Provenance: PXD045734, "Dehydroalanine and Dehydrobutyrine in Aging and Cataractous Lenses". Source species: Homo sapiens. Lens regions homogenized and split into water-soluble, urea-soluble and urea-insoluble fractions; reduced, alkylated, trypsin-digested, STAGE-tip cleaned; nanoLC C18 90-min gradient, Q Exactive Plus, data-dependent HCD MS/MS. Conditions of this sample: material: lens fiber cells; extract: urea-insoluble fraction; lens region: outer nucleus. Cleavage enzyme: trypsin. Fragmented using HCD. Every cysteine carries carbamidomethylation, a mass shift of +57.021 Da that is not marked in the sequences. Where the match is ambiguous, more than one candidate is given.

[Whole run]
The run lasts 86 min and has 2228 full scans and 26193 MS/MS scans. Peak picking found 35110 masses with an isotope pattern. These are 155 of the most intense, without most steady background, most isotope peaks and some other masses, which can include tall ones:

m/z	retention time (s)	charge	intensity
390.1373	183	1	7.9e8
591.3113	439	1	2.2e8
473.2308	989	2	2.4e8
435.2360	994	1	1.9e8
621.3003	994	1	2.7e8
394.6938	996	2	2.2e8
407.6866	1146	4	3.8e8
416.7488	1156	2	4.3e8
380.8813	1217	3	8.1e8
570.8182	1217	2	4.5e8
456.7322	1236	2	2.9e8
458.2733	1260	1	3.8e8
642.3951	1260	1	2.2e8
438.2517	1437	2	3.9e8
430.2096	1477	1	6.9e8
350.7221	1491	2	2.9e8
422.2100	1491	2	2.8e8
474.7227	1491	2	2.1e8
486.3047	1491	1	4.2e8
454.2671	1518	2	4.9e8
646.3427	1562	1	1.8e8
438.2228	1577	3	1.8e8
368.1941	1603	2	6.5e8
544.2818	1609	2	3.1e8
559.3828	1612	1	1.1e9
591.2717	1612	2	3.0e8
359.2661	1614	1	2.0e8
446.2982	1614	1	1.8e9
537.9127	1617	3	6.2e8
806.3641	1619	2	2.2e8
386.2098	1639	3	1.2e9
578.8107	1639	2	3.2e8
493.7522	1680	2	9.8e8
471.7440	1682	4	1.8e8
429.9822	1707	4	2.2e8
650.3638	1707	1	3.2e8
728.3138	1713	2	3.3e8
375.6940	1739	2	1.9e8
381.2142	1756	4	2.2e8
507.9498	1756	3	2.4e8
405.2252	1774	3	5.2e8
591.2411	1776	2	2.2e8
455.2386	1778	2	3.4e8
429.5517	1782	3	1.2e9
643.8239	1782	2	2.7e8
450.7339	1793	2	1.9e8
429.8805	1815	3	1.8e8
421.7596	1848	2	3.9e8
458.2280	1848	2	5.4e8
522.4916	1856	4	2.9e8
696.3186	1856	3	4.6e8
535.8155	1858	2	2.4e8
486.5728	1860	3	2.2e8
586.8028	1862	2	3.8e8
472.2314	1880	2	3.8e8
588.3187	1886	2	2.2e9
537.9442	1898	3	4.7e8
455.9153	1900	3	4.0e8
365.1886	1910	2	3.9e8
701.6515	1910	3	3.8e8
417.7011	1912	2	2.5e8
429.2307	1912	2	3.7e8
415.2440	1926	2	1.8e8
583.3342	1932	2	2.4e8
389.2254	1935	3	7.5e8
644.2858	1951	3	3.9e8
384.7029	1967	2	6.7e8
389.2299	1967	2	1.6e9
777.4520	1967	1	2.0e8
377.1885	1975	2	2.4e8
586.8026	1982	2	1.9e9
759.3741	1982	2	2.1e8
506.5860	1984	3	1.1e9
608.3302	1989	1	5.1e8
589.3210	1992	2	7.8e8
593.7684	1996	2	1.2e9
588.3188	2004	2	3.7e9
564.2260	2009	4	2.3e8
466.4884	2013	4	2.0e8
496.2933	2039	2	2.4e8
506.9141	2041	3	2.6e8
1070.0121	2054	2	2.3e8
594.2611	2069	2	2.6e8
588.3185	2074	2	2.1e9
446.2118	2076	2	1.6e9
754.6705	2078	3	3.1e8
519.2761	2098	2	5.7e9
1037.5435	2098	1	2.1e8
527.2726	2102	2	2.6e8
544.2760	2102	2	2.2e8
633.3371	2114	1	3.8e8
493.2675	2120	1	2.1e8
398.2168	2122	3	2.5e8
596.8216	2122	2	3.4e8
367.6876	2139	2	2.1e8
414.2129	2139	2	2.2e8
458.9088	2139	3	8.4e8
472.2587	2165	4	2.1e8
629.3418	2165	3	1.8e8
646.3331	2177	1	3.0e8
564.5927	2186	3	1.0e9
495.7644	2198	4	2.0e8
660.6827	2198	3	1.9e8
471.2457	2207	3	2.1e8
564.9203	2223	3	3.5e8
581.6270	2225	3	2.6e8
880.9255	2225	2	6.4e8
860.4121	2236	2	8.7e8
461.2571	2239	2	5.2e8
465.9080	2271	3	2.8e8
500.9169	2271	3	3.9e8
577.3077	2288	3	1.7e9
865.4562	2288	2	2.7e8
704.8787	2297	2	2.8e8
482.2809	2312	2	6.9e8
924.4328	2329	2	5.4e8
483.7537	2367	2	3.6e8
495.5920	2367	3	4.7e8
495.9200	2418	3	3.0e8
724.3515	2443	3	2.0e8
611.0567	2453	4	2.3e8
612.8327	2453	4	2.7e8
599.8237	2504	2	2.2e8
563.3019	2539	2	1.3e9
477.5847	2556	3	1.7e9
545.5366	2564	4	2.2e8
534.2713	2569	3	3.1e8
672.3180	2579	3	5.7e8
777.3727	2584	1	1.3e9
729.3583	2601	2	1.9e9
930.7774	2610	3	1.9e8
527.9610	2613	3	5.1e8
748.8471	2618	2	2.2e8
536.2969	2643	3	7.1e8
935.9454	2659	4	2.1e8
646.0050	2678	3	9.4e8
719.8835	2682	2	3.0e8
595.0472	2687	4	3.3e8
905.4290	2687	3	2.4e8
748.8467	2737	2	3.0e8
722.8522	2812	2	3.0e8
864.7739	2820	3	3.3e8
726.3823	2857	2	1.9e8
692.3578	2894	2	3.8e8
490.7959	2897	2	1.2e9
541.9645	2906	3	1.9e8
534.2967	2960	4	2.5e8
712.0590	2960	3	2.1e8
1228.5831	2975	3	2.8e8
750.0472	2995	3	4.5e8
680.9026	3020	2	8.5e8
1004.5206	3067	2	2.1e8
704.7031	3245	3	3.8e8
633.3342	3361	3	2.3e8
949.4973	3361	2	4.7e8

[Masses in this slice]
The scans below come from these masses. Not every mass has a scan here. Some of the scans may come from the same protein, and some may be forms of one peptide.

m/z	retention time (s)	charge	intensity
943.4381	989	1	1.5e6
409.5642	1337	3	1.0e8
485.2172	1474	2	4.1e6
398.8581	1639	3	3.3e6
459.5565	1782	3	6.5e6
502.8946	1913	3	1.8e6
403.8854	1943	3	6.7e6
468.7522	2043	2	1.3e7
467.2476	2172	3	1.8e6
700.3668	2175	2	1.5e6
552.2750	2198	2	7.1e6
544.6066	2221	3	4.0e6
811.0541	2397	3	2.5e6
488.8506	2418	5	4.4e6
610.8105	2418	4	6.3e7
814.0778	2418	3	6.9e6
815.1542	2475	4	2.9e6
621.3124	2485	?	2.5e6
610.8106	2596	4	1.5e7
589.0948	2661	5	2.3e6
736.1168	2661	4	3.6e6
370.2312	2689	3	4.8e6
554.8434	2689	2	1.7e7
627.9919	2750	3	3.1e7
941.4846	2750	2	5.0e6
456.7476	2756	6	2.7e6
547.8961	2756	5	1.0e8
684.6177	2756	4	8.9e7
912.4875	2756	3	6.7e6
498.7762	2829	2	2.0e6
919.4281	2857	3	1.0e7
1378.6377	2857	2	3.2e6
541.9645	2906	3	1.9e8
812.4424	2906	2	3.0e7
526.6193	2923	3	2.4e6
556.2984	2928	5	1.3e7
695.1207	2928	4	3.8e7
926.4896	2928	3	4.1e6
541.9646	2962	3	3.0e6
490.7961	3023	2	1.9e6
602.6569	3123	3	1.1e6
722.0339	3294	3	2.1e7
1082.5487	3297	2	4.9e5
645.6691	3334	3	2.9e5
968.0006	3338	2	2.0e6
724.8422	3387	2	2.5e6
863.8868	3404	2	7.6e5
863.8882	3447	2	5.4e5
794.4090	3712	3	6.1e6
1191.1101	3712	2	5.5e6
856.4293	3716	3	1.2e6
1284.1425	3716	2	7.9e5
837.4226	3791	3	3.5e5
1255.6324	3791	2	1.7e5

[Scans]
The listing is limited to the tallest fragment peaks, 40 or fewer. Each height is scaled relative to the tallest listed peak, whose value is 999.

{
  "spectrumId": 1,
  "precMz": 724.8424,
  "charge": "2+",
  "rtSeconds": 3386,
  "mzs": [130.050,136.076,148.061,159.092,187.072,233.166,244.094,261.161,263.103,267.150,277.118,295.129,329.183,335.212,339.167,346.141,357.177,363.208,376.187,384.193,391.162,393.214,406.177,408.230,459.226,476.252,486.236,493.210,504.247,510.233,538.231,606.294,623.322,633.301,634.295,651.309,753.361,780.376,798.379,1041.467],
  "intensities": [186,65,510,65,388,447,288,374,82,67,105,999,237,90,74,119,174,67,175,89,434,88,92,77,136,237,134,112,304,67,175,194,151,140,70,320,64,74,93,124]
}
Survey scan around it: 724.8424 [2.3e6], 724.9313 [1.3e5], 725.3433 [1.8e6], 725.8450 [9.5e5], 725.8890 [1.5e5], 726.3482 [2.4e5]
Suggested sequence: LFDQFFGEGLFE
Estimated probability: 99%
Protein: Alpha-crystallin A chain (CRYAA, P02489)
Interpreted peaks: 295.129 [y2], 148.061 [y1], 233.166 [a2], 391.162 [int(FDQ)], 187.072 [int(GE)], 261.161 [b2], 651.309 [b5], 504.247 [b4], 244.094 [int(DQ)], 476.252 [a4], 130.050 [y1-H2O], 538.231 [int(FDQF)], 376.187 [b3], 357.177 [int(GEGL)], 623.322 [a5], 633.301 [b5-H2O], 486.236 [b4-H2O], 1041.467 [b9], 277.118 [y2-H2O], 798.379 [b6], 263.103 [int(FD)], 780.376 [b6-H2O], 634.295 [b5-NH3]

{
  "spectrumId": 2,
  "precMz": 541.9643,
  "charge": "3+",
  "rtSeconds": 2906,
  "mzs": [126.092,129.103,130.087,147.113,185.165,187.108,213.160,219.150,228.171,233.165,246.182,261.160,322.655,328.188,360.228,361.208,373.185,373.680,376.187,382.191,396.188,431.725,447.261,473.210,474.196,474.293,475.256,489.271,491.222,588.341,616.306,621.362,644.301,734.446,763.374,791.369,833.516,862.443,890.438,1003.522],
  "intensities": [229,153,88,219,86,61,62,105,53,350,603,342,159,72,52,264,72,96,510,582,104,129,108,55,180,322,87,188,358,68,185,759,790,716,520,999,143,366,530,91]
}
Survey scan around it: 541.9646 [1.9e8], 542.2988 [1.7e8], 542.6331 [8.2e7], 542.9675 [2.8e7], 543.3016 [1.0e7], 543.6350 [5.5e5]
Suggested sequence: SDRDK(ac)FVIFLDVK
Estimated probability: 99%
Protein: Alpha-crystallin A chain (CRYAA, P02489)
Interpreted peaks: 791.369 [b6], 644.301 [b5], 621.362 [y5], 734.446 [y6], 246.182 [y2], 890.438 [b7], 763.374 [a6], 376.187 [int(FLD)], 862.443 [a7], 233.165 [int(IF-CO)], 261.160 [int(IF)], 474.293 [y4], 361.208 [y3], 126.092 [immonium K(ac)-NH3], 147.113 [y1], 489.271 [int(IFLD)], 616.306 [a5], 474.196 [b4], 322.655 [b5^2+], 129.103 [y1-H2O], 833.516 [y7], 396.188 [b6^2+], 1003.522 [b8], 130.087 [y1-NH3], 475.256 [int(FLDV)], 185.165 [int(VI-CO)], 328.188 [int(LDV)], 213.160 [int(VI)], 228.171 [y2-H2O], 360.228 [int(FVI)]

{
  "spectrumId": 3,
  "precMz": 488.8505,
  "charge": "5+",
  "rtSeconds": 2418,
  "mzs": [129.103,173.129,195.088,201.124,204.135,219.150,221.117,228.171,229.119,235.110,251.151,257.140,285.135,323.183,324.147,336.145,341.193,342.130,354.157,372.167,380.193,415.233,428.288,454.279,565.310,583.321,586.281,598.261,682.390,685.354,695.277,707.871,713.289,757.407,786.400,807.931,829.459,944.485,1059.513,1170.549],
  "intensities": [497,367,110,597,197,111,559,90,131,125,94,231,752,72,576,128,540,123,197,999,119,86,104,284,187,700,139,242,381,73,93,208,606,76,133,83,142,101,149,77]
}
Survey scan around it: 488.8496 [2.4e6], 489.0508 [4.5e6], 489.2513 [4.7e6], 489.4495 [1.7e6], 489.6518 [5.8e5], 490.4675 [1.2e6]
Suggested sequence: HFSPEDLTVKVQDDFVEIHGK
Estimated probability: 99%
Protein: Alpha-crystallin A chain (CRYAA, P02489)
Interpreted peaks: 372.167 [b3], 285.135 [b2], 583.321 [y5], 713.289 [b6], 201.124 [int(TV)], 341.193 [y3], 129.103 [y1-H2O], 682.390 [y6], 173.129 [int(TV-CO)], 454.279 [y4], 598.261 [b5], 257.140 [a2], 707.871 [y12^2+], 354.157 [b3-H2O], 204.135 [y2], 565.310 [y5-H2O], 1059.513 [y9], 829.459 [y7], 229.119 [int(DL)], 235.110 [int(FS)], 342.130 [int(PED)], 380.193 [int(EIH)], 195.088 [int(HG)], 428.288 [int(TVKV)], 944.485 [y8], 251.151 [int(IH)], 695.277 [b6-H2O], 228.171 [int(VK)], 415.233 [y7^2+], 807.931 [y14^2+], 1170.549 [y10-NH3], 757.407 [y13^2+], 323.183 [y3-H2O]

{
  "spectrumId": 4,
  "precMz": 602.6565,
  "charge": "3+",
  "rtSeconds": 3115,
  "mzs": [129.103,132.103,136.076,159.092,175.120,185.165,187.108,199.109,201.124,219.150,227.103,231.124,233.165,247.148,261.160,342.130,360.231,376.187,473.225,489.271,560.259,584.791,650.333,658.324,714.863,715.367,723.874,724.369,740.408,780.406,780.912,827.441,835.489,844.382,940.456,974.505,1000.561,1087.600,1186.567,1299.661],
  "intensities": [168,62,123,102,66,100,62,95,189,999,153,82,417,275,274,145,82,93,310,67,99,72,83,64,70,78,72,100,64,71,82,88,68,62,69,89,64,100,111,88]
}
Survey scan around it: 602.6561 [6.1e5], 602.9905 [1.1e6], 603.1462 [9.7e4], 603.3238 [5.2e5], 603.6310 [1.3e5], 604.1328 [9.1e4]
Suggested sequence: FVIFLDVKHFSPEDL
Estimated probability: 99%
Protein: Alpha-crystallin A chain (CRYAA, P02489)
Interpreted peaks: 219.150 [a2], 233.165 [int(IF-CO)], 473.225 [y4], 247.148 [b2], 261.160 [int(IF)], 227.103 [int(PE)], 342.130 [int(PED)], 1186.567 [y10], 560.259 [y5], 199.109 [int(PE-CO)], 376.187 [int(FLD)], 1299.661 [y11], 650.333 [y11^2+], 780.912 [b13^2+ 13C], 360.231 [b3], 715.367 [y12-NH3^2+], 584.791 [y10-H2O^2+], 723.874 [y12^2+], 780.406 [b13^2+], 714.863 [y12-H2O^2+], 489.271 [int(IFLD)], 132.103 [y1], 844.382 [y7]

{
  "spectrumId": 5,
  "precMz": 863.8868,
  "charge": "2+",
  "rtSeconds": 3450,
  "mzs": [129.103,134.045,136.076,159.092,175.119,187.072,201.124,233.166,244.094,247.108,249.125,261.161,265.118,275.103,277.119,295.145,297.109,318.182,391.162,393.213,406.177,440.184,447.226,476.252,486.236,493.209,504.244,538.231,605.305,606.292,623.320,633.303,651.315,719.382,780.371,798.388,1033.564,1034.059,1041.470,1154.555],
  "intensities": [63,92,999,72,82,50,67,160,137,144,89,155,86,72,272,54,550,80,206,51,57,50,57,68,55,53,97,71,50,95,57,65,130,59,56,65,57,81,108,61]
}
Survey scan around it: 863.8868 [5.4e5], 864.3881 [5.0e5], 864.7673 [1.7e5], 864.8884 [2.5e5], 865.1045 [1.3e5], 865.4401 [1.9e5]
Relative to scan 1, the neutral mass is about 278.09 Da heavier. The peaks in common include scan 1's b2, b4, b5, b6 and b9.
Suggested sequence: LFDQFFGEGLFEYD
Estimated probability: 99%
Protein: Alpha-crystallin A chain (CRYAA, P02489)
Interpreted peaks: 136.076 [immonium Y], 297.109 [y2], 277.119 [int(FE)], 391.162 [int(FDQ)], 233.166 [a2], 261.161 [b2], 244.094 [int(DQ)], 651.315 [b5], 1041.470 [b9], 504.244 [b4], 134.045 [y1], 249.125 [int(FE-CO)], 318.182 [int(GLF)], 538.231 [int(FDQF)], 476.252 [a4], 633.303 [b5-H2O], 798.388 [b6], 1154.555 [b10], 447.226 [int(EGLF)], 623.320 [a5], 780.371 [b6-H2O], 486.236 [b4-H2O], 295.145 [int(FF)], 187.072 [int(GE)], 440.184 [int(FEY)]

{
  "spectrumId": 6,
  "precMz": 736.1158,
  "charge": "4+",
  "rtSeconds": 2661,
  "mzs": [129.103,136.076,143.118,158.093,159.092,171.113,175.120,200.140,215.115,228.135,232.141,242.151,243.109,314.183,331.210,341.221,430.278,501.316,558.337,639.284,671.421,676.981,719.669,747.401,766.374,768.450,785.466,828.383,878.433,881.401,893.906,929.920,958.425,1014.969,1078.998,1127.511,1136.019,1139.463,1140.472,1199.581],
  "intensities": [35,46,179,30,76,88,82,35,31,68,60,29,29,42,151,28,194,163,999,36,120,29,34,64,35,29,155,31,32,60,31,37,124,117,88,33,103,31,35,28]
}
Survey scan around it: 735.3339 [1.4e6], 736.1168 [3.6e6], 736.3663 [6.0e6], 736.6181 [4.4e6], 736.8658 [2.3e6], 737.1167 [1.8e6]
Suggested sequence: GLEN(deam)TLHDAKHWHDMELQNLGAVVGR
Estimated probability: 90%
Protein: Phakinin (BFSP2, Q13515)
Interpreted peaks: 558.337 [y6], 430.278 [y4], 143.118 [a2], 501.316 [y5], 785.466 [y8], 331.210 [y3], 958.425 [b16^2+], 671.421 [y7], 1014.969 [b17^2+], 1136.019 [b19^2+], 171.113 [b2], 1078.998 [b18^2+], 175.120 [y1], 159.092 [immonium W], 228.135 [int(NL)], 881.401 [b8], 232.141 [y2], 314.183 [y3-NH3], 639.284 [b16^3+], 200.140 [int(AK)], 766.374 [b7], 719.669 [b18^3+], 1127.511 [b19-NH3^2+], 893.906 [b15^2+], 215.115 [y2-NH3], 828.383 [b14^2+], 158.093 [y1-NH3], 242.151 [int(LQ)], 243.109 [int(QN)], 676.981 [b17^3+], 341.221 [int(LGAV)], 1199.581 [b11-H2O]

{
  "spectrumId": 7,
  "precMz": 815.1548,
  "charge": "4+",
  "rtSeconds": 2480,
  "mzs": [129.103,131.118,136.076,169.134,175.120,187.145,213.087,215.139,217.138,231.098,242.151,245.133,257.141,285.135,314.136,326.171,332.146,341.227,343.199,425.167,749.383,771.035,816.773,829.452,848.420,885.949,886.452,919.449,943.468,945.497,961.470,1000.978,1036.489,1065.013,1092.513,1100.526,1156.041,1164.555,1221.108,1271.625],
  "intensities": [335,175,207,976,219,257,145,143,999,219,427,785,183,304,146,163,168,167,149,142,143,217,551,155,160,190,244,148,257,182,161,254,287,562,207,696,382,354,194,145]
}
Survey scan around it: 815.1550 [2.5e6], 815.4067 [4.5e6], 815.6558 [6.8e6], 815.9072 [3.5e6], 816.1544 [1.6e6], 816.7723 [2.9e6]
Suggested sequence: LMLQTETIQAGADDFKERYENEQPFRK
Estimated probability: 90%
Protein: Phakinin (BFSP2, Q13515)
Interpreted peaks: 217.138 [a2], 245.133 [b2], 1100.526 [y18^2+], 1065.013 [y17^2+], 242.151 [int(LQ)], 1156.041 [y19-NH3^2+], 1164.555 [y19^2+], 129.103 [y1-H2O], 1036.489 [y16^2+], 943.468 [y14^2+], 187.145 [int(TI-CO)], 1000.978 [y15^2+], 886.452 [y13^2+ 13C], 231.098 [int(TE)], 136.076 [immonium Y], 1221.108 [y20^2+], 885.949 [y13^2+], 332.146 [int(TET)], 343.199 [int(LQT)], 314.136 [int(TET-H2O)], 213.087 [int(TE-H2O)], 1271.625 [y21^2+], 215.139 [int(TI)]

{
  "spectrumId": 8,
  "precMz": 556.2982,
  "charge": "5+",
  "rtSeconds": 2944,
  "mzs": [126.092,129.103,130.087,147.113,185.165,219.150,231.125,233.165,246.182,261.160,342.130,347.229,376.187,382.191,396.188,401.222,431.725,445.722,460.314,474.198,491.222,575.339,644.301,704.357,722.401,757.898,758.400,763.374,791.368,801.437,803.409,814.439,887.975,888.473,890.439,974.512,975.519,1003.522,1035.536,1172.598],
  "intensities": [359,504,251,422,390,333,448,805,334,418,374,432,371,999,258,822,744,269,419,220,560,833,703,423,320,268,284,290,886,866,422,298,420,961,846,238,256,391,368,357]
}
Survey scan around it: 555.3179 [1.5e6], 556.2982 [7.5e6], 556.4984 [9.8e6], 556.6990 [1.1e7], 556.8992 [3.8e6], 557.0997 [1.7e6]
Against scan 2, the neutral mass is about 1153.58 Da heavier. The peaks in common include scan 2's b4, b5, b6, b6^2+, b7, b8, y1 and y2.
Suggested sequence: SDRDK(ac)FVIFLDVKHFSPEDLTVK
Estimated probability: 95%
Protein: Alpha-crystallin A chain (CRYAA, P02489)
Interpreted peaks: 888.473 [y8], 791.368 [b6], 801.437 [y7], 890.439 [b7], 575.339 [y5], 401.222 [y7^2+], 233.165 [int(IF-CO)], 644.301 [b5], 129.103 [y1-H2O], 347.229 [y3], 147.113 [y1], 887.975 [y15^2+], 460.314 [y4], 261.160 [int(IF)], 1003.522 [b8], 342.130 [int(PED)], 376.187 [int(FLD)], 1035.536 [y9], 126.092 [immonium K(ac)-NH3], 1172.598 [y10], 246.182 [y2], 814.439 [y14^2+], 763.374 [a6], 758.400 [y13^2+ 13C], 445.722 [b7^2+], 757.898 [y13^2+], 396.188 [b6^2+], 130.087 [y1-NH3], 474.198 [b4]

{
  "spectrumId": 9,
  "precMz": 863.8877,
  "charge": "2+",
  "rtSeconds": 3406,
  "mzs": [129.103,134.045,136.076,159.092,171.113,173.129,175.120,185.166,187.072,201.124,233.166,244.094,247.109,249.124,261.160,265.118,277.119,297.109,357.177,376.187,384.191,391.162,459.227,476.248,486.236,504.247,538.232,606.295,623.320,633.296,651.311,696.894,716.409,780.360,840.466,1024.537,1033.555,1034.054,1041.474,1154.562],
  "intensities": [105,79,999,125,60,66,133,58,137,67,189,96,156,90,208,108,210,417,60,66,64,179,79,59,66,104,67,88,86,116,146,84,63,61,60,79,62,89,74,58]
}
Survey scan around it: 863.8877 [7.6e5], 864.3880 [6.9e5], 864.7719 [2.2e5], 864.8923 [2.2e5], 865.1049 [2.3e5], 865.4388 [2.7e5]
Same precursor as scan 5. Shared peaks include scan 5's b2, b4, b5, b9, b10, y1 and y2.
Suggested sequence: LFDQFFGEGLFEYD
Estimated probability: 99%
Protein: Alpha-crystallin A chain (CRYAA, P02489)
Interpreted peaks: 136.076 [immonium Y], 297.109 [y2], 277.119 [int(FE)], 261.160 [b2], 233.166 [a2], 391.162 [int(FDQ)], 651.311 [b5], 187.072 [int(GE)], 504.247 [b4], 244.094 [int(DQ)], 249.124 [int(FE-CO)], 623.320 [a5], 134.045 [y1], 1041.474 [b9], 538.232 [int(FDQF)], 376.187 [b3], 486.236 [b4-H2O], 171.113 [int(GL)], 357.177 [int(GEGL)], 476.248 [a4], 1154.562 [b10]

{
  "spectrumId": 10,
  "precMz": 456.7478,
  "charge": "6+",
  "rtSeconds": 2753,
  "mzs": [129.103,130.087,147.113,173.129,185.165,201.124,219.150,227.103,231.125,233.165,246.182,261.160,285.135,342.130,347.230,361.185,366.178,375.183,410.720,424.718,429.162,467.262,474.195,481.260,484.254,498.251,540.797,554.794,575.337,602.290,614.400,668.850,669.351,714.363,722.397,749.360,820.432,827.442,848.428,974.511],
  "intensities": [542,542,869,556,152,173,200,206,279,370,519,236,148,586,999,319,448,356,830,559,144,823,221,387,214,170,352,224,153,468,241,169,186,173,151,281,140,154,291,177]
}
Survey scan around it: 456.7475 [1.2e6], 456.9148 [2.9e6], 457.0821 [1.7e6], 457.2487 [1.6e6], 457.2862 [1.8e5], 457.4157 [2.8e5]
Relative to scan 8, the neutral mass is about 42.01 Da lighter. Recurring here: that scan's b4, y1, y2, y3 and y5. Shifted by that mass, divided by the ion's charge: scan 8's b5 to 602.290, b6 to 749.360, b6^2+ to 375.183, b7 to 848.428, b7^2+ to 424.718.
Suggested sequence: SDRDKFVIFLDVKHFSPEDLTVK
Estimated probability: 99%
Protein: Alpha-crystallin A chain (CRYAA, P02489)
Interpreted peaks: 347.230 [y3], 147.113 [y1], 467.262 [y12^3+], 342.130 [int(PED)], 424.718 [b7^2+], 173.129 [int(TV-CO)], 129.103 [y1-H2O], 130.087 [y1-NH3], 246.182 [y2], 602.290 [b5], 366.178 [b6-H2O^2+], 481.260 [b8^2+], 233.165 [int(IF-CO)], 375.183 [b6^2+], 848.428 [b7], 749.360 [b6], 261.160 [int(IF)], 554.794 [b9^2+], 474.195 [b4], 227.103 [int(PE)], 669.351 [b11^2+ 13C], 201.124 [int(TV)], 668.850 [b11^2+], 575.337 [y5], 285.135 [int(HF)], 429.162 [int(SPED)], 820.432 [a7]

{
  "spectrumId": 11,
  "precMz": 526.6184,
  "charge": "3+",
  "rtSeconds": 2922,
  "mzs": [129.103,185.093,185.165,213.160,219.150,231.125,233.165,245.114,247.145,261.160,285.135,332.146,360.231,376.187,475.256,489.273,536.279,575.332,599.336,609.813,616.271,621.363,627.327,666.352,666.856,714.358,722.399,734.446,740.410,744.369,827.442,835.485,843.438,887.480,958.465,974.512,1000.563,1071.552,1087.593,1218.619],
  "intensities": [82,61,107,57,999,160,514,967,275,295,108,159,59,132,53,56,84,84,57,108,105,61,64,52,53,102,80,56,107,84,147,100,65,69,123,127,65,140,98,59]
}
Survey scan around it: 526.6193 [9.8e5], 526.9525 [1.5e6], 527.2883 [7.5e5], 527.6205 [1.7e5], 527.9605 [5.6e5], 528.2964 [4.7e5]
Compared with scan 4, the neutral mass is about 228.11 Da lighter. Shared peaks include scan 4's b2 and b3. Shifted by that mass: scan 4's y4 to 245.114 (y2 here), y5 to 332.146 (y3 here), y7 to 616.271 (y5 here), y10 to 958.465 (y8 here), y11 to 1071.552 (y9 here).
Suggested sequence: FVIFLDVKHFSPE
Estimated probability: 99%
Protein: Alpha-crystallin A chain (CRYAA, P02489)
Interpreted peaks: 219.150 [a2], 245.114 [y2], 233.165 [int(IF-CO)], 261.160 [int(IF)], 247.145 [b2], 332.146 [y3], 1071.552 [y9], 376.187 [int(FLD)], 958.465 [y8], 285.135 [int(HF)], 609.813 [y10^2+], 185.165 [int(VI-CO)], 616.271 [y5], 744.369 [y6], 536.279 [y9^2+], 843.438 [y7], 185.093 [int(SP)], 1218.619 [y10], 360.231 [b3], 213.160 [int(VI)], 489.273 [int(IFLD)], 475.256 [int(FLDV)], 666.856 [y11^2+ 13C], 666.352 [y11^2+]

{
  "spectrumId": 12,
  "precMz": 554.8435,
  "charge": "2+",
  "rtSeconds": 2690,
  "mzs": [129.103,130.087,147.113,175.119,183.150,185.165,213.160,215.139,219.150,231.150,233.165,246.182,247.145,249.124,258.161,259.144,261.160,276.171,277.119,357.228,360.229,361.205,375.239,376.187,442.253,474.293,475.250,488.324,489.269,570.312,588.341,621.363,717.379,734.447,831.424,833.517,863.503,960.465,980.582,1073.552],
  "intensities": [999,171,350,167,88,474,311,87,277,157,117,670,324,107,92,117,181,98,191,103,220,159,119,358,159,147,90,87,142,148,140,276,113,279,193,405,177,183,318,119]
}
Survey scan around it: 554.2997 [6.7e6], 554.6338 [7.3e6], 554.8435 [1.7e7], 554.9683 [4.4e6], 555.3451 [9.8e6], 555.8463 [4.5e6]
Compared with scan 2, this peptide measures about 515.20 Da lighter. Shared peaks include that scan's y1, y2, y3, y4, y5, y6 and y7. Shifted by that mass: that scan's b6 to 276.171 (b2 here), b7 to 375.239 (b3 here), b8 to 488.324 (b4 here).
Suggested sequence: KFVIFLDVK
Estimated probability: 99%
Protein: Alpha-crystallin A chain (CRYAA, P02489)
Interpreted peaks: 129.103 [y1-H2O], 246.182 [y2], 185.165 [int(VI-CO)], 833.517 [y7], 376.187 [int(FLD)], 147.113 [y1], 247.145 [int(FV)], 980.582 [y8], 213.160 [int(VI)], 734.447 [y6], 219.150 [int(FV-CO)], 621.363 [y5], 360.229 [int(FVI)], 261.160 [int(IF)], 863.503 [b7], 130.087 [y1-NH3], 361.205 [y3], 474.293 [y4], 489.269 [int(IFLD)], 375.239 [b3], 233.165 [int(IF-CO)], 259.144 [b2-NH3], 357.228 [b3-H2O], 276.171 [b2], 258.161 [b2-H2O], 488.324 [b4]

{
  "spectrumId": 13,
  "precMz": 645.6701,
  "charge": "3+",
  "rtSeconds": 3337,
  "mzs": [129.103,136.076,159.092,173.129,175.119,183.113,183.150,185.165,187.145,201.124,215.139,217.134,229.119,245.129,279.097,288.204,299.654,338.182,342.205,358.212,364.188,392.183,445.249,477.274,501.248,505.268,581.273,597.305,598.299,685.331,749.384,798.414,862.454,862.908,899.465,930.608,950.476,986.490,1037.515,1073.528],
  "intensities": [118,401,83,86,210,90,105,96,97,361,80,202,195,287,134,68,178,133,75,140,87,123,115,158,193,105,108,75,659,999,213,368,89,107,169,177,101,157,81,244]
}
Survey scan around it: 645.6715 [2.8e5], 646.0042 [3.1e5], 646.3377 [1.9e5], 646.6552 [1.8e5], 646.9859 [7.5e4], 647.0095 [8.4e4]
Suggested sequence: YDLLPFLSSTISPYYR
Estimated probability: 99%
Protein: Alpha-crystallin A chain (CRYAA, P02489)
Interpreted peaks: 685.331 [y5], 598.299 [y4], 136.076 [immonium Y], 798.414 [y6], 201.124 [int(LS)], 245.129 [int(PF)], 1073.528 [y9], 749.384 [b6], 175.119 [y1], 217.134 [int(PF-CO)], 229.119 [int(DL)], 501.248 [y3], 299.654 [y4^2+], 899.465 [y7], 477.274 [a4], 986.490 [y8], 358.212 [int(LPF)], 279.097 [b2], 338.182 [y2], 392.183 [b3], 445.249 [int(PFLS)], 581.273 [y4-NH3], 505.268 [b4], 187.145 [int(TI-CO)], 183.113 [int(LS-H2O)], 364.188 [a3], 173.129 [int(LS-CO)], 215.139 [int(TI)], 342.205 [int(DLL)]

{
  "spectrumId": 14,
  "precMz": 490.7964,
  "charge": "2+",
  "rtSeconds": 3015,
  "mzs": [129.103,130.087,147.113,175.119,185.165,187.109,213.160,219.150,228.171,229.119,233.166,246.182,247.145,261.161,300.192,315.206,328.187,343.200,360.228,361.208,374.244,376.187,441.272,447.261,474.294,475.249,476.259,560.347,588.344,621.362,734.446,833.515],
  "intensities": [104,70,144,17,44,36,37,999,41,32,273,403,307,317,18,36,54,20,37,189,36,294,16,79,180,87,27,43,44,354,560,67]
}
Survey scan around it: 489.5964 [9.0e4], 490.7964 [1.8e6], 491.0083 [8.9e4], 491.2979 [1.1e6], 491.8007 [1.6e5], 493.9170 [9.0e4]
Compared with scan 12, the neutral mass is about 128.09 Da lighter. The peaks in common include that scan's y1, y2, y3, y4, y5, y6 and y7. Moved by the same mass: that scan's b3 to 247.145 (b2 here), b4 to 360.228 (b3 here).
Suggested sequence: FVIFLDVK
Estimated probability: 99%
Protein: Alpha-crystallin A chain (CRYAA, P02489)
Interpreted peaks: 219.150 [a2], 734.446 [y6], 246.182 [y2], 621.362 [y5], 261.161 [int(IF)], 247.145 [b2], 376.187 [int(FLD)], 233.166 [int(IF-CO)], 361.208 [y3], 474.294 [y4], 147.113 [y1], 129.103 [y1-H2O], 130.087 [y1-NH3], 833.515 [y7], 328.187 [int(LDV)], 185.165 [int(VI-CO)], 228.171 [y2-H2O], 360.228 [b3], 213.160 [int(VI)], 374.244 [int(IFL)], 229.119 [int(LD)], 343.200 [y3-H2O]

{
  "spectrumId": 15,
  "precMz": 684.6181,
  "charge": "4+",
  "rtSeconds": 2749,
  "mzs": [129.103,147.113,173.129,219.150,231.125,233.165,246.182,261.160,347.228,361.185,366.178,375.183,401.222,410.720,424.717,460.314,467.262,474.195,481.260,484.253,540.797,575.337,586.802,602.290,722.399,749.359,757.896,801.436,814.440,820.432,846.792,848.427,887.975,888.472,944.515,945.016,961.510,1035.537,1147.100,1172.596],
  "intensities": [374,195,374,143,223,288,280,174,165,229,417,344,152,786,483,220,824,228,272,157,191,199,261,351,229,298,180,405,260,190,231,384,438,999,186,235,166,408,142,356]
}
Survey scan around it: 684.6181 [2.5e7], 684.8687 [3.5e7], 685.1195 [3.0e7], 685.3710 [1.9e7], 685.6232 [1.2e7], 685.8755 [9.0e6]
Same neutral mass as scan 10, at another charge and at about the same time. Recurring here: scan 10's b7, b7^2+, b8^2+, y1, y2, y3, y5 and y12^3+.
Suggested sequence: SDRDKFVIFLDVKHFSPEDLTVK
Estimated probability: 99%
Protein: Alpha-crystallin A chain (CRYAA, P02489)
Interpreted peaks: 888.472 [y8], 467.262 [y12^3+], 424.717 [b7^2+], 887.975 [y15^2+], 366.178 [b6-H2O^2+], 1035.537 [y9], 801.436 [y7], 848.427 [b7], 129.103 [y1-H2O], 1172.596 [y10], 602.290 [b5], 375.183 [b6^2+], 749.359 [b6], 233.165 [int(IF-CO)], 246.182 [y2], 481.260 [b8^2+], 586.802 [y10^2+], 814.440 [y14^2+], 945.016 [y16^2+ 13C], 474.195 [b4], 460.314 [y4], 575.337 [y5], 147.113 [y1], 820.432 [a7], 944.515 [y16^2+], 757.896 [y13^2+], 261.160 [int(IF)], 961.510 [b8], 347.228 [y3], 401.222 [y7^2+]

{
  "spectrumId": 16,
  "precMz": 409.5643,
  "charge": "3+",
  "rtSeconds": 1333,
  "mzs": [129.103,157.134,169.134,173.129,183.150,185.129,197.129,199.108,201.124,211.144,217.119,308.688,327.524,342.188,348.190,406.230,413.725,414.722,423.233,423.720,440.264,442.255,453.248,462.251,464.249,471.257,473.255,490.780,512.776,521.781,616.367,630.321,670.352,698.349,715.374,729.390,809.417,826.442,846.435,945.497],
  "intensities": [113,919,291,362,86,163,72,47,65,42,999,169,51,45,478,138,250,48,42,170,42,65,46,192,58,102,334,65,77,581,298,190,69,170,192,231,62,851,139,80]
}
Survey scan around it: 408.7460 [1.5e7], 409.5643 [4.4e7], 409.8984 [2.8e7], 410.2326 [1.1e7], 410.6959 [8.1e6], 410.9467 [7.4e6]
Suggested sequence: AIPVSREEKPT
Estimated probability: 80%
Protein: Alpha-crystallin A chain (CRYAA, P02489), if the peptide is right
Interpreted peaks: 217.119 [y2], 157.134 [a2], 521.781 [y9^2+], 348.190 [y9^3+], 473.255 [y8^2+], 169.134 [int(PV-CO)], 698.349 [int(PVSREE)], 423.720 [y7^2+], 185.129 [b2], 846.435 [y7], 183.150 [int(IP-CO)], 945.497 [y8], 512.776 [y9-H2O^2+], 197.129 [int(PV)], 464.249 [y8-H2O^2+], 199.108 [y2-H2O], 440.264 [int(PVSR)], 211.144 [int(IP)]

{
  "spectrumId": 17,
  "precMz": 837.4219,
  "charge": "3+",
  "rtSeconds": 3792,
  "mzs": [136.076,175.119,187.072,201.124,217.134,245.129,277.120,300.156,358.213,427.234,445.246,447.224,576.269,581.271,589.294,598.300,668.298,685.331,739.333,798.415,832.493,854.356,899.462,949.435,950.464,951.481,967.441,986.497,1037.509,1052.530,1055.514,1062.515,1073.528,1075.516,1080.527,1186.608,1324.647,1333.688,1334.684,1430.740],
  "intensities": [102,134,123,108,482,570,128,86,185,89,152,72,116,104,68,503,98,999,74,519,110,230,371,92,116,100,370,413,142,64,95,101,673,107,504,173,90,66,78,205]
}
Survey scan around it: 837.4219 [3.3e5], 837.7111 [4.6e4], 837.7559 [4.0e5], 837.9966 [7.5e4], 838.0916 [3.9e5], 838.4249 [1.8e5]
Compared with scan 13, the neutral mass is about 575.26 Da heavier. Shared peaks include that scan's y1, y4, y5, y6, y7, y8 and y9. Moved by the same mass: that scan's b2 to 854.356 (b7 here), b3 to 967.441 (b8 here), b4 to 1080.527 (b9 here), b6 to 1324.647 (b11 here).
Suggested sequence: EGLFEYDLLPFLSSTISPYYR
Estimated probability: 98%
Protein: Alpha-crystallin A chain (CRYAA, P02489)
Interpreted peaks: 685.331 [y5], 1073.528 [y9], 245.129 [int(PF)], 798.415 [y6], 1080.527 [b9], 598.300 [y4], 217.134 [int(PF-CO)], 986.497 [y8], 899.462 [y7], 967.441 [b8], 854.356 [b7], 1430.740 [y12], 358.213 [int(LPF)], 1186.608 [y10], 445.246 [int(PFLS)], 175.119 [y1], 277.120 [int(FE)], 187.072 [b2], 576.269 [b5], 201.124 [int(LS)], 581.271 [y4-NH3], 136.076 [immonium Y], 1062.515 [b9-H2O], 668.298 [y5-NH3], 1055.514 [y9-H2O], 949.435 [b8-H2O], 1324.647 [b11], 300.156 [b3], 1334.684 [y11 13C], 739.333 [b6], 447.224 [b4], 1333.688 [y11], 1052.530 [a9]

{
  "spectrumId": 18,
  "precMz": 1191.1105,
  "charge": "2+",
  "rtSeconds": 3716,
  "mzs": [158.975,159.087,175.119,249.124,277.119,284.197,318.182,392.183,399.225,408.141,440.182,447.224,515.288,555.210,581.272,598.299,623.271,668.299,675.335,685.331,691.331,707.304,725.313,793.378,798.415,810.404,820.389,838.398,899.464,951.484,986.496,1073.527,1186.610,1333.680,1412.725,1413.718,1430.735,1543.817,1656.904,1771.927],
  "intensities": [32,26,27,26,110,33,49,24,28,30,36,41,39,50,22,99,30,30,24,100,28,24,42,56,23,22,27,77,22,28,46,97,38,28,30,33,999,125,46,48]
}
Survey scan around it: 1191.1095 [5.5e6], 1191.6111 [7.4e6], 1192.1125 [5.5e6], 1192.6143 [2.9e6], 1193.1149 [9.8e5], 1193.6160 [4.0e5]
Against scan 17, the neutral mass is about 129.04 Da lighter. Shared peaks include that scan's y5, y6, y7, y8, y9, y10, y11 and y12. Moved by the same mass: that scan's b4 to 318.182 (b3 here), b5 to 447.224 (b4 here), b7 to 725.313 (b6 here), b8 to 838.398 (b7 here), b9 to 951.484 (b8 here).
Suggested sequence: GLFEYDLLPFLSSTISPYYR
Estimated probability: 99%
Protein: Alpha-crystallin A chain (CRYAA, P02489)
Interpreted peaks: 1430.735 [y12], 1543.817 [y13], 277.119 [int(FE)], 685.331 [y5], 598.299 [y4], 1073.527 [y9], 838.398 [b7], 555.210 [int(FEYD)], 318.182 [b3], 1771.927 [y15], 986.496 [y8], 1656.904 [y14], 725.313 [b6], 447.224 [b4], 1186.610 [y10], 440.182 [int(FEY)], 1413.718 [y12-NH3], 408.141 [int(EYD)], 1412.725 [y12-H2O], 668.299 [y5-NH3], 951.484 [b8], 1333.680 [y11], 399.225 [int(TISP)], 175.119 [y1], 820.389 [b7-H2O], 249.124 [int(FE-CO)], 392.183 [int(YDL)], 707.304 [b6-H2O], 798.415 [y6], 810.404 [a7], 899.464 [y7], 581.272 [y4-NH3]

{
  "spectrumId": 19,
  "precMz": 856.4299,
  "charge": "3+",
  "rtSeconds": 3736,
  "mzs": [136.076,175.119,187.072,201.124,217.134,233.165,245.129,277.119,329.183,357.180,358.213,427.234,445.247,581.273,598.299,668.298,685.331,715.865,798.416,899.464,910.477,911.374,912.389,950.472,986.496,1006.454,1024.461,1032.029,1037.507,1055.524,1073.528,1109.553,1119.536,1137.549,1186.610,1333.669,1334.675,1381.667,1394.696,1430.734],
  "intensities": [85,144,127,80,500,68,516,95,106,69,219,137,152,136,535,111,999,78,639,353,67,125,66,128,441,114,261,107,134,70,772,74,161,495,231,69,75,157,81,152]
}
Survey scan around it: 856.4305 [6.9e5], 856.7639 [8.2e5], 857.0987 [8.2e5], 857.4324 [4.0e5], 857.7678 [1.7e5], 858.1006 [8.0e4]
Against scan 17, the neutral mass is about 57.02 Da heavier. Shared peaks include that scan's y5, y6, y7, y8, y9, y10, y11 and y12. Moved by the same mass: scan 17's b3 to 357.180 (b4 here), b7 to 911.374 (b8 here), b8 to 1024.461 (b9 here), b9 to 1137.549 (b10 here), b11 to 1381.667 (b12 here).
Suggested sequence: GEGLFEYDLLPFLSSTISPYYR
Estimated probability: 99%
Protein: Alpha-crystallin A chain (CRYAA, P02489)
Interpreted peaks: 685.331 [y5], 1073.528 [y9], 798.416 [y6], 598.299 [y4], 245.129 [int(PF)], 217.134 [int(PF-CO)], 1137.549 [b10], 986.496 [y8], 899.464 [y7], 1024.461 [b9], 1186.610 [y10], 358.213 [int(LPF)], 1119.536 [b10-H2O], 1381.667 [b12], 445.247 [int(PFLS)], 1430.734 [y12], 175.119 [y1], 581.273 [y4-NH3], 187.072 [b2], 911.374 [b8], 1006.454 [b9-H2O], 668.298 [y5-NH3], 329.183 [a4], 277.119 [int(FE)], 136.076 [immonium Y], 201.124 [int(LS)], 715.865 [y12^2+], 1334.675 [y11 13C], 1109.553 [a10], 1055.524 [y9-H2O], 357.180 [b4], 1333.669 [y11]

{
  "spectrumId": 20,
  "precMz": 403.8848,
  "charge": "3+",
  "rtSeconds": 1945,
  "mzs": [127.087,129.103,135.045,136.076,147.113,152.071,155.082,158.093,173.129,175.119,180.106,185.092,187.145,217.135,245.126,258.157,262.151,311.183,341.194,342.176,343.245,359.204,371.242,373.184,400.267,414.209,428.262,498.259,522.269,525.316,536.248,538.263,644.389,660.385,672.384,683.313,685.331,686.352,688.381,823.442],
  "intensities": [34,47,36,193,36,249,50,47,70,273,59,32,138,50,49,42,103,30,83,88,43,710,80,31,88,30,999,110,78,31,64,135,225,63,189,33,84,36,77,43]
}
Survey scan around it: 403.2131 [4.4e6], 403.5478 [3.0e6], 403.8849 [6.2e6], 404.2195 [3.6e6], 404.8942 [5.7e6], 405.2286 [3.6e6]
Suggested sequence: no confident match

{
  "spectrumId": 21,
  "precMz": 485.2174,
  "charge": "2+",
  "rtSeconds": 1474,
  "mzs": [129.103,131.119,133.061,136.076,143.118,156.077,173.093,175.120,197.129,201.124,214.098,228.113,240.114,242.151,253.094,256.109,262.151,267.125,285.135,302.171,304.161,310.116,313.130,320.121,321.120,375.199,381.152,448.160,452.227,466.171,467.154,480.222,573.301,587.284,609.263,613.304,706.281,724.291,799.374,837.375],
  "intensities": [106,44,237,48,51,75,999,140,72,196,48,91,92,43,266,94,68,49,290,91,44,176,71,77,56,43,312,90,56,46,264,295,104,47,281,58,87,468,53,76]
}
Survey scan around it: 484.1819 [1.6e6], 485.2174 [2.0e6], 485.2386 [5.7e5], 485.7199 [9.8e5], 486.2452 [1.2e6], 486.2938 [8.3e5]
Suggested sequence: DHGAVEDLGG
Estimated probability: 99%
Protein: Phakinin (BFSP2, Q13515)
Interpreted peaks: 724.291 [b7], 381.152 [b4], 480.222 [b5], 609.263 [b6], 253.094 [b2], 133.061 [y2], 310.116 [b3], 706.281 [b7-H2O], 837.375 [b8], 452.227 [a5]

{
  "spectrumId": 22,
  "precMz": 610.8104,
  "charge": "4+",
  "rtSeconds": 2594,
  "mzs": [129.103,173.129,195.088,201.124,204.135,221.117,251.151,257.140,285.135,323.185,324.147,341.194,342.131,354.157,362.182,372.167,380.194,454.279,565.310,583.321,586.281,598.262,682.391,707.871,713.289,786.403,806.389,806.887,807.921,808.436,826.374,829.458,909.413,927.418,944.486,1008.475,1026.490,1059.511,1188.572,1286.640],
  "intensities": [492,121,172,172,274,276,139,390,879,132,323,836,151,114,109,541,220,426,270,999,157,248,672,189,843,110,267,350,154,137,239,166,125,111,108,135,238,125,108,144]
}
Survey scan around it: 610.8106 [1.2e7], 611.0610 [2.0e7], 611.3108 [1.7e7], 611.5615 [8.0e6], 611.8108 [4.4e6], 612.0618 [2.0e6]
Same neutral mass as scan 3, in a different charge state, but 3 min later. Recurring here: scan 3's y3, y4, y5, y6, y7, y8, y9 and y12^2+.
Suggested sequence: HFSPEDLTVKVQDDFVEIHGK
Estimated probability: 99%
Protein: Alpha-crystallin A chain (CRYAA, P02489)
Interpreted peaks: 583.321 [y5], 285.135 [b2], 713.289 [b6], 341.194 [y3], 682.391 [y6], 372.167 [b3], 129.103 [y1-H2O], 454.279 [y4], 257.140 [a2], 806.887 [b14^2+ 13C], 204.135 [y2], 565.310 [y5-H2O], 806.389 [b14^2+], 598.262 [b5], 826.374 [b7], 1026.490 [b9], 380.194 [int(EIH)], 707.871 [y12^2+], 195.088 [int(HG)], 201.124 [int(TV)], 829.458 [y7], 342.131 [int(PED)], 1286.640 [y11], 251.151 [int(IH)], 1008.475 [b9-H2O], 323.185 [y3-H2O], 909.413 [b8-H2O], 1059.511 [y9], 173.129 [int(TV-CO)], 354.157 [b3-H2O], 927.418 [b8], 362.182 [int(EIH-H2O)], 944.486 [y8]

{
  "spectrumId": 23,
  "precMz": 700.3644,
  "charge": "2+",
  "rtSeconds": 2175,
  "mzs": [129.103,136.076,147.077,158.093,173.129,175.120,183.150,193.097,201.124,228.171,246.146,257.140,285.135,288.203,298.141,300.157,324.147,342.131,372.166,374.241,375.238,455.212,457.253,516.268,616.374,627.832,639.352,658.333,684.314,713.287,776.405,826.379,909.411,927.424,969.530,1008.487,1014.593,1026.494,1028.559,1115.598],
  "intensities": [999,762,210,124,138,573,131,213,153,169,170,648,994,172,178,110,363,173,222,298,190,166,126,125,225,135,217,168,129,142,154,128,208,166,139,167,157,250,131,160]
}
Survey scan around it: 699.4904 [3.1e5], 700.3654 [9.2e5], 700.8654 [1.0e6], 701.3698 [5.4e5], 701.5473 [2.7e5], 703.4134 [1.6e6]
Compared with scan 22, the neutral mass is about 1040.50 Da lighter. The peaks in common include scan 22's b2, b3, b6, b7, b8 and b9. Moved by the same mass: that scan's y11 to 246.146 (y2 here).
Suggested sequence: HFSPEDLTVKVQ
Estimated probability: 99%
Protein: Alpha-crystallin A chain (CRYAA, P02489)
Interpreted peaks: 285.135 [b2], 257.140 [a2], 374.241 [y3], 1026.494 [b9], 372.166 [b3], 147.077 [y1], 909.411 [b8-H2O], 342.131 [int(PED)], 246.146 [y2], 228.171 [int(VK)], 1008.487 [b9-H2O], 455.212 [b8-H2O^2+], 927.424 [b8], 1115.598 [y10], 201.124 [int(TV)], 713.287 [b6], 173.129 [int(TV-CO)], 1028.559 [y9], 826.379 [b7], 457.253 [y8-H2O^2+]

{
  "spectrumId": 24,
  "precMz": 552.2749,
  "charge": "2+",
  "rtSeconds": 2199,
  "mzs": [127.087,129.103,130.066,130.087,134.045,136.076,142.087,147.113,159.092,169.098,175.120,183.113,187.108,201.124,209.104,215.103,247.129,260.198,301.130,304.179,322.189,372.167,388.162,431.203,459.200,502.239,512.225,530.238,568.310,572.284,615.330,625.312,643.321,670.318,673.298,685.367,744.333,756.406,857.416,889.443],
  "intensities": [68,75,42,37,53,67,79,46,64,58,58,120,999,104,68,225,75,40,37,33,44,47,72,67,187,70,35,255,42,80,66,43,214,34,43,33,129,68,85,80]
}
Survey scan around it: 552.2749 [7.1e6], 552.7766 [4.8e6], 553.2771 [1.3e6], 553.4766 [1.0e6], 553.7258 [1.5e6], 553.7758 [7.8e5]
Suggested sequence: DVASYHALLD
Estimated probability: 99%
Protein: Phakinin (BFSP2, Q13515)
Interpreted peaks: 187.108 [a2], 215.103 [b2], 459.200 [int(ASYH)], 744.333 [b7], 857.416 [b8], 889.443 [y8], 247.129 [y2], 388.162 [int(SYH)], 209.104 [int(HA)], 136.076 [immonium Y], 134.045 [y1], 372.167 [int(YHA)], 322.189 [int(HAL)], 673.298 [b6], 568.310 [y5], 301.130 [int(YH)]

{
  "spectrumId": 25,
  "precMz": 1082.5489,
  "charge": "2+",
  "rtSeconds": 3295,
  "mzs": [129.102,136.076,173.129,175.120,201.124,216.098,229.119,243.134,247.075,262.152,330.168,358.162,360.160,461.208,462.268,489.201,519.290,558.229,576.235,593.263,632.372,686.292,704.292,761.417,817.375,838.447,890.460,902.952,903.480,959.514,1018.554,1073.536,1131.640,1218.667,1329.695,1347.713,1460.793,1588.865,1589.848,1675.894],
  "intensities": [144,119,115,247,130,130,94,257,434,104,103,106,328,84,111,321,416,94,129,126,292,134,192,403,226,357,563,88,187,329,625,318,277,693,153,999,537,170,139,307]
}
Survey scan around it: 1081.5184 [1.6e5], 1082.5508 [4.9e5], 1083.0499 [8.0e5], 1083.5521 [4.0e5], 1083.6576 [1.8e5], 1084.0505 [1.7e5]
Suggested sequence: MDLESQIESLKEELGSLSR
Estimated probability: 99%
Protein: Phakinin (BFSP2, Q13515)
Interpreted peaks: 1347.713 [y12], 1218.667 [y11], 1018.554 [y9], 890.460 [y8], 1460.793 [y13], 247.075 [b2], 519.290 [y5], 761.417 [y7], 838.447 [y15^2+], 959.514 [y17^2+], 360.160 [b3], 489.201 [b4], 1073.536 [p-H2O^2+], 1675.894 [y15], 632.372 [y6], 1131.640 [y10], 243.134 [int(LE)], 175.120 [y1], 817.375 [b7], 704.292 [b6], 1588.865 [y14], 1329.695 [y12-H2O], 216.098 [int(SQ)], 201.124 [int(SL)], 576.235 [b5], 173.129 [int(SL-CO)], 462.268 [y4], 358.162 [int(DLE)], 262.152 [y2], 330.168 [int(LES)], 229.119 [int(DL)], 558.229 [b5-H2O], 461.208 [a4]

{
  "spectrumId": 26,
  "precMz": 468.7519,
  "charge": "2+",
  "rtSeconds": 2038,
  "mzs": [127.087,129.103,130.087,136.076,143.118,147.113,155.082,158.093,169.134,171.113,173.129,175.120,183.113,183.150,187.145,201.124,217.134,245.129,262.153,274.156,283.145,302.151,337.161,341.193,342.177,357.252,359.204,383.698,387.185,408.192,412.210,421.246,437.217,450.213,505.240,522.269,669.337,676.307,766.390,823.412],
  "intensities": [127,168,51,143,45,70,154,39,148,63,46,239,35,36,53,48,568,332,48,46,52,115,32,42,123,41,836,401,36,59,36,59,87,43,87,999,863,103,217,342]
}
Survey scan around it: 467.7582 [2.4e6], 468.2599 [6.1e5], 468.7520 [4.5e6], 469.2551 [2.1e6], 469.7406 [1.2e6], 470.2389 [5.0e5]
Suggested sequence: LGPFYPSR
Estimated probability: 99%
Protein: Alpha-crystallin A chain (CRYAA, P02489)
Interpreted peaks: 522.269 [y4], 669.337 [y5], 359.204 [y3], 217.134 [int(PF-CO)], 383.698 [y6^2+], 823.412 [y7], 245.129 [int(PF)], 175.120 [y1], 766.390 [y6], 155.082 [int(GP)], 136.076 [immonium Y], 127.087 [int(GP-CO)], 342.177 [y3-NH3], 302.151 [int(GPF)], 505.240 [y4-NH3], 171.113 [b2], 408.192 [int(PFY)], 262.153 [y2], 143.118 [a2], 341.193 [y3-H2O], 158.093 [y1-NH3], 412.210 [y7^2+]

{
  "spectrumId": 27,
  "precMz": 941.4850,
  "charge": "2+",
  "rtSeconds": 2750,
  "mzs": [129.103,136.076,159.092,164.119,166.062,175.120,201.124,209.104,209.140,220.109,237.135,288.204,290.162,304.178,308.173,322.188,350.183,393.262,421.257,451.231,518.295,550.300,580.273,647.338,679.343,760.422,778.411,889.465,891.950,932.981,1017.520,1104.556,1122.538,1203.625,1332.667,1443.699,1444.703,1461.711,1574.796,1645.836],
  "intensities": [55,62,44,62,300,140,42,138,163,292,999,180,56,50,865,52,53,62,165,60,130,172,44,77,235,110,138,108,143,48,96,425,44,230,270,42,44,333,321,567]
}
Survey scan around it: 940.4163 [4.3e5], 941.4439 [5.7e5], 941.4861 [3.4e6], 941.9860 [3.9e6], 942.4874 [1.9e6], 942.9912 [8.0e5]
Suggested sequence: VHALEQ(deam)VSQELETQ(deam)LR
Estimated probability: 99%
Protein: Phakinin (BFSP2, Q13515)
Interpreted peaks: 237.135 [b2], 308.173 [b3], 1645.836 [y14], 1104.556 [y9], 1461.711 [y12], 1574.796 [y13], 1332.667 [y11], 679.343 [b6], 1203.625 [y10], 288.204 [y2], 550.300 [b5], 421.257 [b4], 209.140 [a2], 891.950 [y15^2+], 175.120 [y1], 209.104 [int(HA)], 778.411 [b7], 518.295 [y4], 760.422 [y6], 889.465 [y7], 1017.520 [y8], 647.338 [y5], 393.262 [a4], 451.231 [int(HALE)], 290.162 [b3-H2O], 322.188 [int(HAL)], 1444.703 [y12-H2O 13C], 1122.538 [b10], 1443.699 [y12-H2O]

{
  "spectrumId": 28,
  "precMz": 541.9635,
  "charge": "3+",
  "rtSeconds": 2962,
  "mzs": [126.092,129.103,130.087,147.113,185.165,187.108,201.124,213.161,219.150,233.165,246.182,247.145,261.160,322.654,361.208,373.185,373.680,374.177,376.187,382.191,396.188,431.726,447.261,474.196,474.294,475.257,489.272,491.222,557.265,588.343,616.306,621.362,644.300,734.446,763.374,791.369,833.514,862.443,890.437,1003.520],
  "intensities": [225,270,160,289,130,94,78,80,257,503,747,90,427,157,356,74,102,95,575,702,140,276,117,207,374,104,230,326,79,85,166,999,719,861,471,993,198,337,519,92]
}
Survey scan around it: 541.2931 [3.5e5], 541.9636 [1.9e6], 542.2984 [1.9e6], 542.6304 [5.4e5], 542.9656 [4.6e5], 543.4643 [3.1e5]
The same precursor as scan 2. Shared peaks include that scan's b8, y1, y2, y3, y4, y5, y6 and y7.
Suggested sequence: SDRDK(ac)FVIFLDVK
Estimated probability: 99%
Protein: Alpha-crystallin A chain (CRYAA, P02489)
Interpreted peaks: 621.362 [y5], 791.369 [b6], 734.446 [y6], 246.182 [y2], 644.300 [b5], 376.187 [int(FLD)], 890.437 [b7], 233.165 [int(IF-CO)], 763.374 [a6], 261.160 [int(IF)], 474.294 [y4], 361.208 [y3], 862.443 [a7], 147.113 [y1], 129.103 [y1-H2O], 219.150 [int(FV-CO)], 489.272 [int(IFLD)], 126.092 [immonium K(ac)-NH3], 474.196 [b4], 833.514 [y7], 616.306 [a5], 130.087 [y1-NH3], 322.654 [b5^2+], 396.188 [b6^2+], 185.165 [int(VI-CO)], 475.257 [int(FLDV)], 1003.520 [b8], 247.145 [int(FV)], 213.161 [int(VI)], 557.265 [int(DRDK(ac))]

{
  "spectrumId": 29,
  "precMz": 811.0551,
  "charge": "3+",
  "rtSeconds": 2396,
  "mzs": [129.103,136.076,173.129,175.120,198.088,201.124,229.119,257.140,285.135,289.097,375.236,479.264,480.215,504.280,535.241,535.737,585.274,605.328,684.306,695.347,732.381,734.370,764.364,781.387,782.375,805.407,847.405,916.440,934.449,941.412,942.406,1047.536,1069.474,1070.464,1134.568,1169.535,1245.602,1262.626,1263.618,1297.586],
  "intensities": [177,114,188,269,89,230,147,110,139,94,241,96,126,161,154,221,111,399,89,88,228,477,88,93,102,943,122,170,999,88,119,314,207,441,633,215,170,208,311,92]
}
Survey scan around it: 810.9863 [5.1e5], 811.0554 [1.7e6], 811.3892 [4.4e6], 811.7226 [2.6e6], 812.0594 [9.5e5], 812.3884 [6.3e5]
Suggested sequence: VELHN(deam)TSCQVQSLQ(deam)AETESLR
Estimated probability: 90%
Other contenders: VELHNTSCQ(deam)VQSLQ(deam)AETESLR 5%
Localization is not certain.
Protein: Phakinin (BFSP2, Q13515)
Interpreted peaks (best match): 934.449 [y8], 805.407 [y7], 1134.568 [y10], 734.370 [y6], 1070.464 [b9], 605.328 [y5], 1047.536 [y9], 175.120 [y1], 375.236 [y3], 201.124 [a2], 535.737 [b9^2+], 1169.535 [b10], 1262.626 [y11], 1245.602 [y11-NH3], 916.440 [y8-H2O], 504.280 [y4], 229.119 [b2], 942.406 [b8], 585.274 [b10^2+], 782.375 [b7], 479.264 [b4], 289.097 [int(CQ)], 1297.586 [b11], 684.306 [b12-NH3^2+], 764.364 [b7-H2O], 695.347 [b6]

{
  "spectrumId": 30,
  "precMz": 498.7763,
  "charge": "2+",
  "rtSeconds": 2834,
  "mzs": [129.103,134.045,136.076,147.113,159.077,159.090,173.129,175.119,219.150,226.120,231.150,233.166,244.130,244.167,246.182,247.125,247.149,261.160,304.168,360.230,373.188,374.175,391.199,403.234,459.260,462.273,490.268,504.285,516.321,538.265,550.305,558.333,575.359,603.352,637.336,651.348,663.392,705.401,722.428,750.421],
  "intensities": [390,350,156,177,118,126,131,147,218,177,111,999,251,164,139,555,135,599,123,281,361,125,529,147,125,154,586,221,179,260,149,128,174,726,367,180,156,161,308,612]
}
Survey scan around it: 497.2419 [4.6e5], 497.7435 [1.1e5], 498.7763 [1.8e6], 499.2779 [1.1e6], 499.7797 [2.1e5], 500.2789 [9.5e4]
Suggested sequence: DKFVIFLD
Estimated probability: 99%
Protein: Alpha-crystallin A chain (CRYAA, P02489)
Interpreted peaks: 603.352 [b5], 750.421 [b6], 490.268 [b4], 391.199 [b3], 373.188 [b3-H2O], 134.045 [y1], 722.428 [a6], 360.230 [int(FVI)], 244.130 [b2], 226.120 [b2-H2O], 575.359 [a5], 462.273 [a4], 374.175 [b3-NH3]

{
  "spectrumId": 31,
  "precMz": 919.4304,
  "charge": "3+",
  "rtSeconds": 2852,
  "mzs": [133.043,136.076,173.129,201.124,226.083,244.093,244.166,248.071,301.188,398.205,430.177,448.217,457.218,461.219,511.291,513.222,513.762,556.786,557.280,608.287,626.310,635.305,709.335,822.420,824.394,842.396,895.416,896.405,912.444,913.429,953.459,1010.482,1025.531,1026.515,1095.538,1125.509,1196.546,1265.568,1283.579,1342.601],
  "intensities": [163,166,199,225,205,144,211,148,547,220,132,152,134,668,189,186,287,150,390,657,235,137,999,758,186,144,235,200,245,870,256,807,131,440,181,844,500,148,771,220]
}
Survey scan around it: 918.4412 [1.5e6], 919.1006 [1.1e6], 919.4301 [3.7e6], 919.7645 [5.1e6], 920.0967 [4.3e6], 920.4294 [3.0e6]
Suggested sequence: LPSNVDQ(deam)SALSCSLSADGMLTFCGPK
Estimated probability: 90%
Protein: Alpha-crystallin A chain (CRYAA, P02489)
Interpreted peaks: 709.335 [y6], 913.429 [b9], 1125.509 [y10], 1010.482 [y9], 1283.579 [y12], 822.420 [y7], 461.219 [y4], 608.287 [y5], 301.188 [y3], 1196.546 [y11], 1026.515 [b10], 953.459 [y8], 626.310 [b6], 895.416 [b9-H2O], 201.124 [int(LS)], 1342.601 [b13-H2O], 398.205 [int(PSNV)], 244.166 [y2], 896.405 [b9-NH3], 173.129 [int(LS-CO)], 511.291 [b5], 1095.538 [b11-H2O], 133.043 [immonium C(cam)], 1265.568 [y12-H2O], 248.071 [int(SC)], 244.093 [int(ADG)], 842.396 [b8]

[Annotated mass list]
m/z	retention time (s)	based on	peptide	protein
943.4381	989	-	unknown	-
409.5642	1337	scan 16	AIPVSREEKPT (uncertain)	CRYAA, if the peptide is right
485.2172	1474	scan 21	DHGAVEDLGG	BFSP2
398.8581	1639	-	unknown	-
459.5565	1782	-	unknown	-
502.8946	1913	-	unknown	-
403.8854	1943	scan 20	unknown	-
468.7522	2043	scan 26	LGPFYPSR	CRYAA
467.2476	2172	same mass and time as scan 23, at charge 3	HFSPEDLTVKVQ	CRYAA
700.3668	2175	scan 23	HFSPEDLTVKVQ	CRYAA
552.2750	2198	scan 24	DVASYHALLD	BFSP2
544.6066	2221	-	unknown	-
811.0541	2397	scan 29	VELHN(deam)TSCQVQSLQ(deam)AETESLR (site uncertain)	BFSP2
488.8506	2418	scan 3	HFSPEDLTVKVQDDFVEIHGK	CRYAA
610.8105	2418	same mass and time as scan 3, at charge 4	HFSPEDLTVKVQDDFVEIHGK	CRYAA
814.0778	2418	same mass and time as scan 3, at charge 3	HFSPEDLTVKVQDDFVEIHGK	CRYAA
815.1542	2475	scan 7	LMLQTETIQAGADDFKERYENEQPFRK	BFSP2
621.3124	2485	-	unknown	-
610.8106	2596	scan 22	HFSPEDLTVKVQDDFVEIHGK	CRYAA
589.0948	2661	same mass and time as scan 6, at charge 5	GLEN(deam)TLHDAKHWHDMELQNLGAVVGR	BFSP2
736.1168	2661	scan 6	GLEN(deam)TLHDAKHWHDMELQNLGAVVGR	BFSP2
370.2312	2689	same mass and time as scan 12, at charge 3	KFVIFLDVK	CRYAA
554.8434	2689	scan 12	KFVIFLDVK	CRYAA
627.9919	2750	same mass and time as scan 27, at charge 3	VHALEQ(deam)VSQELETQ(deam)LR	BFSP2
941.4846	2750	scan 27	VHALEQ(deam)VSQELETQ(deam)LR	BFSP2
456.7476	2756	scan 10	SDRDKFVIFLDVKHFSPEDLTVK	CRYAA
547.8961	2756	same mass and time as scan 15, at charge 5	SDRDKFVIFLDVKHFSPEDLTVK	CRYAA
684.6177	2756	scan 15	SDRDKFVIFLDVKHFSPEDLTVK	CRYAA
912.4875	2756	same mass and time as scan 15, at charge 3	SDRDKFVIFLDVKHFSPEDLTVK	CRYAA
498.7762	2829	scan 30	DKFVIFLD	CRYAA
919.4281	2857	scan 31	LPSNVDQ(deam)SALSCSLSADGMLTFCGPK	CRYAA
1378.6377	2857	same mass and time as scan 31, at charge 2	LPSNVDQ(deam)SALSCSLSADGMLTFCGPK	CRYAA
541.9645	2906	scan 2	SDRDK(ac)FVIFLDVK	CRYAA
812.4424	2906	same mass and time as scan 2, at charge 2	SDRDK(ac)FVIFLDVK	CRYAA
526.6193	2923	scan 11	FVIFLDVKHFSPE	CRYAA
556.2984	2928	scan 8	SDRDK(ac)FVIFLDVKHFSPEDLTVK	CRYAA
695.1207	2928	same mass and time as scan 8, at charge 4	SDRDK(ac)FVIFLDVKHFSPEDLTVK	CRYAA
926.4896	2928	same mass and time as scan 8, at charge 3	SDRDK(ac)FVIFLDVKHFSPEDLTVK	CRYAA
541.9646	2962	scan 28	SDRDK(ac)FVIFLDVK	CRYAA
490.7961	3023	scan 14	FVIFLDVK	CRYAA
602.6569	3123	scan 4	FVIFLDVKHFSPEDL	CRYAA
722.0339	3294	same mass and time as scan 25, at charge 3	MDLESQIESLKEELGSLSR	BFSP2
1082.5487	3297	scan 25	MDLESQIESLKEELGSLSR	BFSP2
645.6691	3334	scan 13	YDLLPFLSSTISPYYR	CRYAA
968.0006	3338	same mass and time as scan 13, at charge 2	YDLLPFLSSTISPYYR	CRYAA
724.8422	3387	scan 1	LFDQFFGEGLFE	CRYAA
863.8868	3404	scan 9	LFDQFFGEGLFEYD	CRYAA
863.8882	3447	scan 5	LFDQFFGEGLFEYD	CRYAA
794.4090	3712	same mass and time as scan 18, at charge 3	GLFEYDLLPFLSSTISPYYR	CRYAA
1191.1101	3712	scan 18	GLFEYDLLPFLSSTISPYYR	CRYAA
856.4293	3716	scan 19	GEGLFEYDLLPFLSSTISPYYR	CRYAA
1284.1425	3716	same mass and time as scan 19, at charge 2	GEGLFEYDLLPFLSSTISPYYR	CRYAA
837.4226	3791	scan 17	EGLFEYDLLPFLSSTISPYYR	CRYAA
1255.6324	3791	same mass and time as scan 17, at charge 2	EGLFEYDLLPFLSSTISPYYR	CRYAA

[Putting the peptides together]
- Scans 1, 2, 3, 4, 5, 8, 9, 10, 11, 12, 13, 14, 15, 17, 18, 19, 22, 23, 26, 28, 30 and 31: 17 peptides of Alpha-crystallin A chain (CRYAA, P02489). These scans cover residues 14-49, 66-99 and 120-145 of its 173 residues. Scan 16 may belong here too.
- Scans 6, 7, 21, 24, 25, 27 and 29: 7 peptides of Phakinin (BFSP2, Q13515). These scans cover residues 104-113, 122-137, 174-200, 221-239, 319-339, 344-369 and 401-410 of its 415 residues.